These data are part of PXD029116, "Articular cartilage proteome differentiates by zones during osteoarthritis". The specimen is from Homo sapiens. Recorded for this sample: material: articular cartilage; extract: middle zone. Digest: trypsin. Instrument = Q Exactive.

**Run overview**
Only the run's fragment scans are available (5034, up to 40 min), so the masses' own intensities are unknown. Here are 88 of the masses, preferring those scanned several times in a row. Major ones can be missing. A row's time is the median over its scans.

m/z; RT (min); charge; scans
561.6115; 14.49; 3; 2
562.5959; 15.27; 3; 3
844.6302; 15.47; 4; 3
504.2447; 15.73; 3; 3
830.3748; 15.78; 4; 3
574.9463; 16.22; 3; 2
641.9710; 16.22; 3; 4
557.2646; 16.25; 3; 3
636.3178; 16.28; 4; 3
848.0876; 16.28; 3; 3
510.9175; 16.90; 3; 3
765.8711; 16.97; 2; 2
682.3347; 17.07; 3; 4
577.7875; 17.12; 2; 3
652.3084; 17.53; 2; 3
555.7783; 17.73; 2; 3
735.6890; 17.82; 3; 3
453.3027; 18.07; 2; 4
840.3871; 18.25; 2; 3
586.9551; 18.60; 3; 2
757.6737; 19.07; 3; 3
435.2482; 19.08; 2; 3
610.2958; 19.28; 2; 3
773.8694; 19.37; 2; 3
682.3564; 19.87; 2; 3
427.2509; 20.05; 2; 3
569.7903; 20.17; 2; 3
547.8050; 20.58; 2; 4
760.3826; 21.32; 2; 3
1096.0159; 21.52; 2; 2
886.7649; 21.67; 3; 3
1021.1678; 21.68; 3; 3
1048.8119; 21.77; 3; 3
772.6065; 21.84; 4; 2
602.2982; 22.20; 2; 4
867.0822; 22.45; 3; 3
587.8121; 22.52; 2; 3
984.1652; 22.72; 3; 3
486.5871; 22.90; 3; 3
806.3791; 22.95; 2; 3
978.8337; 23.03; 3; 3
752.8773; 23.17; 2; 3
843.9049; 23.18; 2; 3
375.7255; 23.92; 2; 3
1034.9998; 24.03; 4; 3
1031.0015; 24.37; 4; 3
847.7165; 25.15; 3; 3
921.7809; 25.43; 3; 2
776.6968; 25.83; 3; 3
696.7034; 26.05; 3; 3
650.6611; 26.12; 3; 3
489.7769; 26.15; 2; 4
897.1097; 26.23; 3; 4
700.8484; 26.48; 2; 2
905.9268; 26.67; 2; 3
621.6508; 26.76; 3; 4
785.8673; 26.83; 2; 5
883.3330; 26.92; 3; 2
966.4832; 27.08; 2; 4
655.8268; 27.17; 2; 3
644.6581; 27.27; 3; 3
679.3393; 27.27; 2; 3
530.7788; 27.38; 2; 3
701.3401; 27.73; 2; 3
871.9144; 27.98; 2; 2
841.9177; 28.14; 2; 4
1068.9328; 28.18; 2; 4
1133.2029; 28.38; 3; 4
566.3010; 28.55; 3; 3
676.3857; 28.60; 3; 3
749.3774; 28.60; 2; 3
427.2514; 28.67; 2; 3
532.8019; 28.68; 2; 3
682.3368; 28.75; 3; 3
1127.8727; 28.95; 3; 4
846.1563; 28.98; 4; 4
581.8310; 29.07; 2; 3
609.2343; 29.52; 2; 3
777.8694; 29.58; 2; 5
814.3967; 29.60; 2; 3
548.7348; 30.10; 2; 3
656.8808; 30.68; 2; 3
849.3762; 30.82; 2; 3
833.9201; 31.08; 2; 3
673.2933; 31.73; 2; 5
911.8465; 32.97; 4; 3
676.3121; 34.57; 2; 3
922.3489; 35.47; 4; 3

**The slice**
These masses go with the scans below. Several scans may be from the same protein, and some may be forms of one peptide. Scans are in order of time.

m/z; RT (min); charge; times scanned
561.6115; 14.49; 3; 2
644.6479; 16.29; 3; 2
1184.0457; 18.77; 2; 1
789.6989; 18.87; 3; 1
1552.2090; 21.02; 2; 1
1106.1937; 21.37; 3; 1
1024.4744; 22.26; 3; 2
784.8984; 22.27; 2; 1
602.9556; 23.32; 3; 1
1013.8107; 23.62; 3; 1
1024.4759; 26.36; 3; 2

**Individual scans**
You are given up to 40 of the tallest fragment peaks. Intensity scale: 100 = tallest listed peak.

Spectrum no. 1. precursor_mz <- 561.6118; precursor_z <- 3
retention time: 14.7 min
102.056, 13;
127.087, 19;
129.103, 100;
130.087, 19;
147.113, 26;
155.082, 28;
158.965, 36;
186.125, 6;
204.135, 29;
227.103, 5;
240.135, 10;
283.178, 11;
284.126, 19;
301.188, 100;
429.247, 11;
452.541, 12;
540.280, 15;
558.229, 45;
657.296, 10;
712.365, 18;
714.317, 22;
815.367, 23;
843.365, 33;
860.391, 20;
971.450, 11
Peaks accounted for:
| m/z | ion |
|---|---|
| 147.113 | y1 +K |
| 204.135 | y2 +G |
| 301.188 | y3 +P |
| 429.247 | y5 +GA |
| 712.365 | y8 +GPE |
| 558.229 | b5 |
| 657.296 | b6 +V |
| 714.317 | b7 +G |
| 843.365 | b8 +E |
| 971.450 | b9 +K |
| 129.103 | y1-18 |
| 130.087 | y1-17 |
| 186.125 | y2-18 |
| 283.178 | y3-18 |
| 540.280 | y6-18 |
| 815.367 | a8 |
| 127.087 | GP-28 internal |
| 155.082 | GP internal |
| 227.103 | PE internal |
| 284.126 | GPE internal |
| 102.056 | immonium E |
First choice: (+57.02)-GDRGDVGEKGPEGAPGK 0.70
From: Collagen alpha-1(II) chain (COL2A1, P02458), if the peptide is right

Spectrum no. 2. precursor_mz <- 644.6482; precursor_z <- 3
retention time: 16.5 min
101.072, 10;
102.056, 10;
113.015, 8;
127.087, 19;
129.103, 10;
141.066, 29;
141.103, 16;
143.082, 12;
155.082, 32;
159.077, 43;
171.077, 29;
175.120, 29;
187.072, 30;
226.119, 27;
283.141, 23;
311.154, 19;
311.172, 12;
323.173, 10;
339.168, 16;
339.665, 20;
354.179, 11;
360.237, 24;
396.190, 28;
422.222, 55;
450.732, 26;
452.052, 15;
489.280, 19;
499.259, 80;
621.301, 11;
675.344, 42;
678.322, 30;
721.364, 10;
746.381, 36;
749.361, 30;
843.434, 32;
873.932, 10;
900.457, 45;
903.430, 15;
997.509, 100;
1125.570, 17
Peaks accounted for:
| m/z | ion |
|---|---|
| 175.120 | y1 +R |
| 360.237 | y3 +GK |
| 489.280 | y4 +E |
| 675.344 | y6 +GE |
| 746.381 | y7 +A |
| 843.434 | y8 +P |
| 422.222 | y8^2 |
| 900.457 | y9 +G |
| 450.732 | y9^2 |
| 997.509 | y10 +P |
| 499.259 | y10^2 |
| 1125.570 | y12 +GA |
| 187.072 | b2 +GE |
| 159.077 | a2 |
| 127.087 | GP-28 internal |
| 143.082 | P(+15.99)G-28 internal |
| 155.082 | GP internal |
| 171.077 | P(+15.99)G internal |
| 226.119 | PQ internal |
| 283.141 | GPQ internal |
| 323.173 | PAGP internal |
| 339.168 | P(+15.99)GPA internal |
| 354.179 | AGPQ internal |
| 396.190 | P(+15.99)GPAG internal |
| 101.072 | immonium Q |
| 102.056 | immonium E |
First choice: GEP(+15.99)GPAGPQGAPGPAGEEGKR 0.65
From: Collagen alpha-1(II) chain (COL2A1, P02458), if the peptide is right

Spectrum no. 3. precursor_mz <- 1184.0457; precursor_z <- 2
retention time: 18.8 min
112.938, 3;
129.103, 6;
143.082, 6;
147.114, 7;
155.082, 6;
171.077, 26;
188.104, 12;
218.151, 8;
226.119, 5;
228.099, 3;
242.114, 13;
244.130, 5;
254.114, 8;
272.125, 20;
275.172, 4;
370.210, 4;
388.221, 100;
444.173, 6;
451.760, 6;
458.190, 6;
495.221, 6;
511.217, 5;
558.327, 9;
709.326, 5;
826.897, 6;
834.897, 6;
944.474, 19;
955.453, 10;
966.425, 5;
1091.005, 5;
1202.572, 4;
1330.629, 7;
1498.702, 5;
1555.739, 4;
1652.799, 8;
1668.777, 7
Peaks accounted for:
| m/z | ion |
|---|---|
| 147.114 | y1 +K |
| 218.151 | y2 +A |
| 275.172 | y3 +G |
| 388.221 | y4 +P(+15.99) |
| 558.327 | y6 +GI |
| 944.474 | y10 |
| 1202.572 | y13 +SGN |
| 1330.629 | y15 +GA |
| 1555.739 | y18 +GPA |
| 1652.799 | y19 +P |
| 826.897 | y19^2 |
| 955.453 | y22^2 +P(+15.99)GS |
| 1091.005 | y25^2 +P(+15.99)GT |
| 458.190 | b5 |
| 966.425 | b11 |
| 129.103 | y1-18 |
| 370.210 | y4-18 |
| 272.125 | a3 |
| 143.082 | P(+15.99)G-28 internal |
| 155.082 | PG internal |
| 171.077 | P(+15.99)G internal |
| 226.119 | GPA internal |
| 228.099 | NP(+15.99) internal |
| 242.114 | GSP internal |
| 444.173 | P(+15.99)GTDG internal |
First choice: GEP(+15.99)GTP(+15.99)GSPGPAGASGNP(+15.99)GTDGIP(+15.99)GAK 0.40 or GEP(+15.99)GTPGSP(+15.99)GPAGASGNP(+15.99)GTDGIP(+15.99)GAK 0.35
The doubt is over which residue is modified.
From: Collagen alpha-1(II) chain (COL2A1, P02458), if the peptide is right

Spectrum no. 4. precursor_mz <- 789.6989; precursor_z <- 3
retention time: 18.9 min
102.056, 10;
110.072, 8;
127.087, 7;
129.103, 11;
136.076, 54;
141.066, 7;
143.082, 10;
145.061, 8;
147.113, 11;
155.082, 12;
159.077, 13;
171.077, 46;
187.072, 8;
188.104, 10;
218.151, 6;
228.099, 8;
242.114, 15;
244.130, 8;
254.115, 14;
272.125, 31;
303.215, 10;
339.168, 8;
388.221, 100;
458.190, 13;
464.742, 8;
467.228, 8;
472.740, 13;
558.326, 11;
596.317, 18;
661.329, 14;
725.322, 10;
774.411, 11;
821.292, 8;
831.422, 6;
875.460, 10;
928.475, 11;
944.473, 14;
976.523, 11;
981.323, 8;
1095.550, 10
Peaks accounted for:
| m/z | ion |
|---|---|
| 147.113 | y1 +K |
| 218.151 | y2 +A |
| 388.221 | y4 +P(+15.99)G |
| 558.326 | y6 +GI |
| 831.422 | y9 +GTD |
| 944.473 | y10 +P(+15.99) |
| 472.740 | y10^2 |
| 187.072 | b2 +GE |
| 458.190 | b5 +P(+15.99)GT |
| 129.103 | y1-18 |
| 159.077 | a2 |
| 272.125 | a3 |
| 242.114 | GSP internal |
| 339.168 | SPGP internal |
| 102.056 | immonium E |
First choice: GEP(+15.99)GTP(+15.99)GSPGPAGASGNP(+15.99)GTDGIP(+15.99)GAK 0.20 or GEP(+15.99)GTPGSP(+15.99)GPAGASGNP(+15.99)GTDGIP(+15.99)GAK 0.20
The doubt is over which residue is modified.
From: Collagen alpha-1(II) chain (COL2A1, P02458), if the peptide is right

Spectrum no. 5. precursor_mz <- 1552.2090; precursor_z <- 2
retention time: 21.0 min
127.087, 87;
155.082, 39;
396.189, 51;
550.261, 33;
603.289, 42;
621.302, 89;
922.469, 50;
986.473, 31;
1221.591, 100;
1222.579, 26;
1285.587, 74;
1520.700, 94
Peaks accounted for:
| m/z | ion |
|---|---|
| 986.473 | y10 |
| 1285.587 | y13 +P(+15.99)GE |
| 155.082 | b2 +GP |
| 550.261 | b7 |
| 621.302 | b8 +A |
| 1221.591 | y13-64 |
| 1520.700 | y16-64 |
| 603.289 | b8-18 |
| 127.087 | a2 |
| 396.189 | P(+15.99)GPQ internal |
First choice: GPP(+15.99)GPAGAP(+15.99)GPQGFQGNP(+15.99)GEP(+15.99)GEP(+15.99)GVSGPM(+15.99)GPR 0.30
From: Collagen alpha-1(II) chain (COL2A1, P02458), if the peptide is right

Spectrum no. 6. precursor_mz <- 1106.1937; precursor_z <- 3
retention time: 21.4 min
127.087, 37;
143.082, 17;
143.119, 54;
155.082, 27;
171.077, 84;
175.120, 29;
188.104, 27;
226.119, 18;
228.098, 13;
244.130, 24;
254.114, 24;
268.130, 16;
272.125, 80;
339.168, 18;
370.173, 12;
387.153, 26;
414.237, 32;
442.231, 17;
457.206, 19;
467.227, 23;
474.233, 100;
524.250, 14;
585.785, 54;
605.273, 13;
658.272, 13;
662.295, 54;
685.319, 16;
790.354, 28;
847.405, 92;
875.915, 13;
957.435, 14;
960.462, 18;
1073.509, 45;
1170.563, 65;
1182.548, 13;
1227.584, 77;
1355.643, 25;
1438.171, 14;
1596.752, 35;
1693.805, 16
Peaks accounted for:
| m/z | ion |
|---|---|
| 175.120 | y1 +R |
| 474.233 | y4 +P(+15.99)GE |
| 605.273 | y5 +M |
| 662.295 | y6 +G |
| 790.354 | y7 +Q |
| 960.462 | y9 +GL |
| 1073.509 | y10 +P(+15.99) |
| 1170.563 | y11 +P |
| 585.785 | y11^2 |
| 1227.584 | y12 +G |
| 1355.643 | y13 +Q |
| 1596.752 | y16 +P(+15.99)GA |
| 1693.805 | y17 +P |
| 847.405 | y17^2 |
| 875.915 | y18^2 +G |
| 1438.171 | y31^2 |
| 442.231 | b5 |
| 457.206 | y4-17 |
| 143.119 | a2 |
| 414.237 | a5 |
| 127.087 | GP-28 internal |
| 143.082 | P(+15.99)G-28 internal |
| 155.082 | GP internal |
| 171.077 | P(+15.99)G internal |
| 226.119 | GPA internal |
| 254.114 | P(+15.99)GT-18 internal |
| 268.130 | GPP(+15.99) internal |
| 272.125 | P(+15.99)GT internal |
| 339.168 | AGPP(+15.99) internal |
| 370.173 | P(+15.99)GAQ internal |
| 387.153 | P(+15.99)GTD internal |
| 467.227 | PP(+15.99)GAQ internal |
| 524.250 | PP(+15.99)GAQG internal |
First choice: GLP(+15.99)GTP(+15.99)GTDGP(+15.99)KGASGPAGPP(+15.99)GAQGPP(+15.99)GLQGMP(+15.99)GER 0.20 or GLP(+15.99)GTP(+15.99)GTDGPKGASGP(+15.99)AGPP(+15.99)GAQGPP(+15.99)GLQGMP(+15.99)GER 0.20
The doubt is over which residue is modified.
From: Collagen alpha-1(II) chain (COL2A1, P02458), if the peptide is right

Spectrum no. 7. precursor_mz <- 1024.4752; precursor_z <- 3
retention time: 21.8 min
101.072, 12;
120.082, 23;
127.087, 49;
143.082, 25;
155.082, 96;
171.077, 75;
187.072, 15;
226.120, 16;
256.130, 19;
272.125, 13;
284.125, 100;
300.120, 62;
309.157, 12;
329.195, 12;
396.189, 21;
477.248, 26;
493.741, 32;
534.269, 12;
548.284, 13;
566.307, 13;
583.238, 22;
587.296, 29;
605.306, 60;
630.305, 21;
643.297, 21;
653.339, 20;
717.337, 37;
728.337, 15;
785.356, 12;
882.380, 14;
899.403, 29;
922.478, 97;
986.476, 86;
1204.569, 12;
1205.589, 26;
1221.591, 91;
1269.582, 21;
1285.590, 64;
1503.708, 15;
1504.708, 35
Peaks accounted for:
| m/z | ion |
|---|---|
| 329.195 | y3 +GPR |
| 630.305 | y6 +GPM(+15.99) |
| 717.337 | y7 +S |
| 986.476 | y10 +P(+15.99)GV |
| 493.741 | y10^2 |
| 1285.590 | y13 +P(+15.99)GE |
| 643.297 | y13^2 |
| 1269.582 | y26^2 |
| 155.082 | b2 +GP |
| 309.157 | b4 +PG |
| 477.248 | b6 +PA |
| 534.269 | b7 +G |
| 605.306 | b8 +A |
| 1204.569 | b14 |
| 1503.708 | b17 +QGN |
| 566.307 | y6-64 |
| 653.339 | y7-64 |
| 922.478 | y10-64 |
| 1221.591 | y13-64 |
| 1504.708 | y16-64 |
| 587.296 | b8-18 |
| 127.087 | a2 |
| 143.082 | P(+15.99)G-28 internal |
| 171.077 | P(+15.99)G internal |
| 187.072 | GE internal |
| 226.120 | PQ internal |
| 284.125 | PGE internal |
| 300.120 | GEP(+15.99) internal |
| 396.189 | P(+15.99)GPQ internal |
| 583.238 | PGEP(+15.99)GE internal |
| 101.072 | immonium Q |
| 120.082 | immonium F |
First choice: GPPGPAGAP(+15.99)GPQGFQGNPGEP(+15.99)GEP(+15.99)GVSGPM(+15.99)GPR 0.30
From: Collagen alpha-1(II) chain (COL2A1, P02458), if the peptide is right

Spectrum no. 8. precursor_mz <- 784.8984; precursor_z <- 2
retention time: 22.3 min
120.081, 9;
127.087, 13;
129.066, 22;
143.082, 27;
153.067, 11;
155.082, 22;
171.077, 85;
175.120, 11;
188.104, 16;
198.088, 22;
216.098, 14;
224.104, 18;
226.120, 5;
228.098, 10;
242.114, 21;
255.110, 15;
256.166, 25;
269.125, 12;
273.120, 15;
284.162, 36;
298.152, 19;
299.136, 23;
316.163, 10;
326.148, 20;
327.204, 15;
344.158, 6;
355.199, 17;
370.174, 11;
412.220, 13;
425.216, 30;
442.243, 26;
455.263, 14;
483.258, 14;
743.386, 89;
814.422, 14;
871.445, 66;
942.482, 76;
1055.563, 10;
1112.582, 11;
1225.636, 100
Peaks accounted for:
| m/z | ion |
|---|---|
| 175.120 | y1 +R |
| 442.243 | y4 +P(+15.99)GP |
| 743.386 | y7 +PGF |
| 814.422 | y8 +A |
| 871.445 | y9 +G |
| 942.482 | y10 +A |
| 1055.563 | y11 +I |
| 1112.582 | y12 +G |
| 1225.636 | y13 +P(+15.99) |
| 216.098 | b3 +GSA |
| 273.120 | b4 +G |
| 344.158 | b5 +A |
| 425.216 | y4-17 |
| 198.088 | b3-18 |
| 255.110 | b4-18 |
| 326.148 | b5-18 |
| 188.104 | a3 |
| 316.163 | a5 |
| 127.087 | PG-28 internal |
| 129.066 | AG internal |
| 143.082 | P(+15.99)G-28 internal |
| 155.082 | PG internal |
| 171.077 | P(+15.99)G internal |
| 226.120 | GAP internal |
| 242.114 | GAP(+15.99) internal |
| 284.162 | P(+15.99)GI internal |
| 299.136 | GAP(+15.99)G internal |
| 355.199 | AP(+15.99)GI internal |
| 412.220 | P(+15.99)GIAG internal |
| 483.258 | P(+15.99)GIAGA internal |
| 120.081 | immonium F |
First choice: GSAGAP(+15.99)GIAGAPGFP(+15.99)GPR 0.70
From: Collagen alpha-1(II) chain (COL2A1, P02458), if the peptide is right

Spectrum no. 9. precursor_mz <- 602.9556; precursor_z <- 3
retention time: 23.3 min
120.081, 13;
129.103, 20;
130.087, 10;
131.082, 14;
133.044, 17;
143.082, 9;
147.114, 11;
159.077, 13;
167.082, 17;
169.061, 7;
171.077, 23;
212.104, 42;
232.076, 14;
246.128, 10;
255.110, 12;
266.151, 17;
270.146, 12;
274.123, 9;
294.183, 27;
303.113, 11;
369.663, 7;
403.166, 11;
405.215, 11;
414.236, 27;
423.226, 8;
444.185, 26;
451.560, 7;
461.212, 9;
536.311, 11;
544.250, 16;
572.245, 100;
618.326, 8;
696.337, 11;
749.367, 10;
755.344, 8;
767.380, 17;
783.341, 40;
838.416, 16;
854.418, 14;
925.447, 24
Peaks accounted for:
| m/z | ion |
|---|---|
| 147.114 | y1 +K |
| 294.183 | y2 +F |
| 423.226 | y3 +E |
| 536.311 | y4 +L |
| 696.337 | y5 +C(+57.02) |
| 767.380 | y6 +A |
| 838.416 | y7 +A |
| 925.447 | y8 +S |
| 444.185 | b3 +(+57.02)-DRD |
| 572.245 | b4 +Q |
| 783.341 | b6 +PN |
| 129.103 | y1-18 |
| 130.087 | y1-17 |
| 405.215 | y3-18 |
| 749.367 | y6-18 |
| 544.250 | a4 |
| 755.344 | a6 |
| 131.082 | SA-28 internal |
| 143.082 | AA internal |
| 159.077 | SA internal |
| 212.104 | PN internal |
| 232.076 | AC(+57.02) internal |
| 246.128 | C(+57.02)L-28 internal |
| 274.123 | C(+57.02)L internal |
| 303.113 | AAC(+57.02) internal |
| 403.166 | C(+57.02)LE internal |
| 120.081 | immonium F |
| 133.044 | immonium C(cam) |
First choice: (+57.02)-DRDQPNVSAAC(+57.02)LEFK 0.65
From: Cartilage intermediate layer protein 1 (CILP, O75339), if the peptide is right

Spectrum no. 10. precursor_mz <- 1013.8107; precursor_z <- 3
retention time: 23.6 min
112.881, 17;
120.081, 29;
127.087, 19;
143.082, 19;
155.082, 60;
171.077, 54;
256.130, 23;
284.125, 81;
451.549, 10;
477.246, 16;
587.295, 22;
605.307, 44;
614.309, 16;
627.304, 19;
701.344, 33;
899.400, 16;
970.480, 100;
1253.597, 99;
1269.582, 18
Peaks accounted for:
| m/z | ion |
|---|---|
| 614.309 | y6 |
| 701.344 | y7 +S |
| 970.480 | y10 +P(+15.99)GV |
| 1253.597 | y13 +PGE |
| 627.304 | y13^2 |
| 155.082 | b2 +GP |
| 477.246 | b6 |
| 605.307 | b8 +GA |
| 587.295 | b8-18 |
| 127.087 | a2 |
| 143.082 | P(+15.99)G-28 internal |
| 171.077 | P(+15.99)G internal |
| 284.125 | GEP internal |
| 120.081 | immonium F |
First choice: GPPGPAGAPGPQGFQGNP(+15.99)GEPGEP(+15.99)GVSGPMGPR 0.20 or GPPGPAGAP(+15.99)GPQGFQGNPGEPGEP(+15.99)GVSGPMGPR 0.15
The doubt is over which residue is modified.
From: Collagen alpha-1(II) chain (COL2A1, P02458), if the peptide is right

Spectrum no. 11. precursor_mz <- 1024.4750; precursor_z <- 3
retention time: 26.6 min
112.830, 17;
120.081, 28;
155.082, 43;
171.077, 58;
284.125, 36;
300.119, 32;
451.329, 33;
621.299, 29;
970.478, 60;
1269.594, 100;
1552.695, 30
Peaks accounted for:
| m/z | ion |
|---|---|
| 970.478 | y10 |
| 1269.594 | y13 +P(+15.99)GE |
| 1552.695 | y16 +PGE |
| 155.082 | b2 +GP |
| 621.299 | b8 |
| 171.077 | P(+15.99)G internal |
| 284.125 | PGE internal |
| 300.119 | GEP(+15.99) internal |
| 120.081 | immonium F |
First choice: GPP(+15.99)GPAGAP(+15.99)GPQGFQGNPGEP(+15.99)GEPGVSGPM(+15.99)GPR 0.30
From: Collagen alpha-1(II) chain (COL2A1, P02458), if the peptide is right

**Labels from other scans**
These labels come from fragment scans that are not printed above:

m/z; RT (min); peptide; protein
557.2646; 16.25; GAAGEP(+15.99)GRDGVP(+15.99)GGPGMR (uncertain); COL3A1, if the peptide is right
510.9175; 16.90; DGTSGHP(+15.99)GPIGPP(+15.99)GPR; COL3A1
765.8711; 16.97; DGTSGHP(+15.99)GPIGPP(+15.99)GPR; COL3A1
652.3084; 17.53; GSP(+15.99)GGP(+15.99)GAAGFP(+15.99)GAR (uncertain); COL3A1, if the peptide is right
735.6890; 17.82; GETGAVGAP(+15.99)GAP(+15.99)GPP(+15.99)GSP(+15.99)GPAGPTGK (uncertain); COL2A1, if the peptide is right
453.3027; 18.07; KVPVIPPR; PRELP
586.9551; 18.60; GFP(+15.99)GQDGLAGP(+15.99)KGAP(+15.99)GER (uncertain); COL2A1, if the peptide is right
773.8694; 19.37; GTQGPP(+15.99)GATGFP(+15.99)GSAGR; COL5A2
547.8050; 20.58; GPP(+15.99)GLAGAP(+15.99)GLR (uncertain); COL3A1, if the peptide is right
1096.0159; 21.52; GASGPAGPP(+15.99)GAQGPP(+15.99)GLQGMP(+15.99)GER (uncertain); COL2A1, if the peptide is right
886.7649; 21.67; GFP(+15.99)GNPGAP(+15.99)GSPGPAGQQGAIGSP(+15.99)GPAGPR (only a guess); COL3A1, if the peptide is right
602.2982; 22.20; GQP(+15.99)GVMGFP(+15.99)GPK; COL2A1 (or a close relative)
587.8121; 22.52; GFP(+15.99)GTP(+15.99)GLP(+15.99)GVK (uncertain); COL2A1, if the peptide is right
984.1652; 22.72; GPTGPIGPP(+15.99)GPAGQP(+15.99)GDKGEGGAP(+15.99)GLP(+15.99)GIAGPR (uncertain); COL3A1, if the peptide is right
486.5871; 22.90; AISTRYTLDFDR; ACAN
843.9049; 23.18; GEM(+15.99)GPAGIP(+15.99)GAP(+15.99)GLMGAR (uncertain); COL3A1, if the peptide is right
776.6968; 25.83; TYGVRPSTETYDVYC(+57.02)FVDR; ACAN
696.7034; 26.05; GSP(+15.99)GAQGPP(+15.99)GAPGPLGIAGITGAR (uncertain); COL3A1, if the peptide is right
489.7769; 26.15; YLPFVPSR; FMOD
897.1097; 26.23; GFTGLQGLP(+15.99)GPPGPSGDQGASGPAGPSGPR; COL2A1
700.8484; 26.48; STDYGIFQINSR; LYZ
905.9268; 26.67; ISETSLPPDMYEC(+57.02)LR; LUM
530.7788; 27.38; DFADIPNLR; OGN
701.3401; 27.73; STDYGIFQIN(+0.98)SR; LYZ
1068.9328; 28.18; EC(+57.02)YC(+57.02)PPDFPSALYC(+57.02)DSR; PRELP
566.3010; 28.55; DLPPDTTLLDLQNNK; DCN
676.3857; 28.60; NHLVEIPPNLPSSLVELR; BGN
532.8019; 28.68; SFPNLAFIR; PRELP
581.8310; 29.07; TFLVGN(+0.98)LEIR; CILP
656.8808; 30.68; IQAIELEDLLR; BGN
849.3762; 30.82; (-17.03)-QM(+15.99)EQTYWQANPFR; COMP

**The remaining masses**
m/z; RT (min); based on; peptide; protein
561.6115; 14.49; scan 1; (+57.02)-GDRGDVGEKGPEGAPGK (uncertain); COL2A1, if the peptide is right
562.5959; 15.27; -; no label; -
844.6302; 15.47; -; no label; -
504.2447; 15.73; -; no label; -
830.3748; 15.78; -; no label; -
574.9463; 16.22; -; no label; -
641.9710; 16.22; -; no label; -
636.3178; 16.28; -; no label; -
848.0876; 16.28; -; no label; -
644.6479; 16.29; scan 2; GEP(+15.99)GPAGPQGAPGPAGEEGKR (uncertain); COL2A1, if the peptide is right
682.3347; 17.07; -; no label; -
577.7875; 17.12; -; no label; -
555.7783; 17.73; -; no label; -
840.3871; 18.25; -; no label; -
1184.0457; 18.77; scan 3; GEP(+15.99)GTP(+15.99)GSPGPAGASGNP(+15.99)GTDGIP(+15.99)GAK (only a guess); COL2A1, if the peptide is right
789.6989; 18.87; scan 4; GEP(+15.99)GTP(+15.99)GSPGPAGASGNP(+15.99)GTDGIP(+15.99)GAK (only a guess); COL2A1, if the peptide is right
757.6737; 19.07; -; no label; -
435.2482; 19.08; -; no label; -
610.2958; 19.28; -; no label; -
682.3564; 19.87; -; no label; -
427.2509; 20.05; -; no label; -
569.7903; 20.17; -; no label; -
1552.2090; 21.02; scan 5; GPP(+15.99)GPAGAP(+15.99)GPQGFQGNP(+15.99)GEP(+15.99)GEP(+15.99)GVSGPM(+15.99)GPR (only a guess); COL2A1, if the peptide is right
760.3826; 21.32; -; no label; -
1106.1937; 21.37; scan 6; GLP(+15.99)GTP(+15.99)GTDGP(+15.99)KGASGPAGPP(+15.99)GAQGPP(+15.99)GLQGMP(+15.99)GER (only a guess); COL2A1, if the peptide is right
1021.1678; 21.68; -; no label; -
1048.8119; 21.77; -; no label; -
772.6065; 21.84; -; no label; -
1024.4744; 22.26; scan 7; GPPGPAGAP(+15.99)GPQGFQGNPGEP(+15.99)GEP(+15.99)GVSGPM(+15.99)GPR (only a guess); COL2A1, if the peptide is right
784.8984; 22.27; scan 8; GSAGAP(+15.99)GIAGAPGFP(+15.99)GPR (uncertain); COL2A1, if the peptide is right
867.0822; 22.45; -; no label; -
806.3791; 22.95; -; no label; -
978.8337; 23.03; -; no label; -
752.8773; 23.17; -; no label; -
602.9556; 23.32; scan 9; (+57.02)-DRDQPNVSAAC(+57.02)LEFK (uncertain); CILP, if the peptide is right
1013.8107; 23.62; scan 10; GPPGPAGAPGPQGFQGNP(+15.99)GEPGEP(+15.99)GVSGPMGPR (only a guess); COL2A1, if the peptide is right
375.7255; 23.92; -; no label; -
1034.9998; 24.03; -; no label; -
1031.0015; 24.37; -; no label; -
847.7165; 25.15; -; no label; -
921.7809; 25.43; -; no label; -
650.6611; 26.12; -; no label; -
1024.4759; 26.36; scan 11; GPP(+15.99)GPAGAP(+15.99)GPQGFQGNPGEP(+15.99)GEPGVSGPM(+15.99)GPR (only a guess); COL2A1, if the peptide is right
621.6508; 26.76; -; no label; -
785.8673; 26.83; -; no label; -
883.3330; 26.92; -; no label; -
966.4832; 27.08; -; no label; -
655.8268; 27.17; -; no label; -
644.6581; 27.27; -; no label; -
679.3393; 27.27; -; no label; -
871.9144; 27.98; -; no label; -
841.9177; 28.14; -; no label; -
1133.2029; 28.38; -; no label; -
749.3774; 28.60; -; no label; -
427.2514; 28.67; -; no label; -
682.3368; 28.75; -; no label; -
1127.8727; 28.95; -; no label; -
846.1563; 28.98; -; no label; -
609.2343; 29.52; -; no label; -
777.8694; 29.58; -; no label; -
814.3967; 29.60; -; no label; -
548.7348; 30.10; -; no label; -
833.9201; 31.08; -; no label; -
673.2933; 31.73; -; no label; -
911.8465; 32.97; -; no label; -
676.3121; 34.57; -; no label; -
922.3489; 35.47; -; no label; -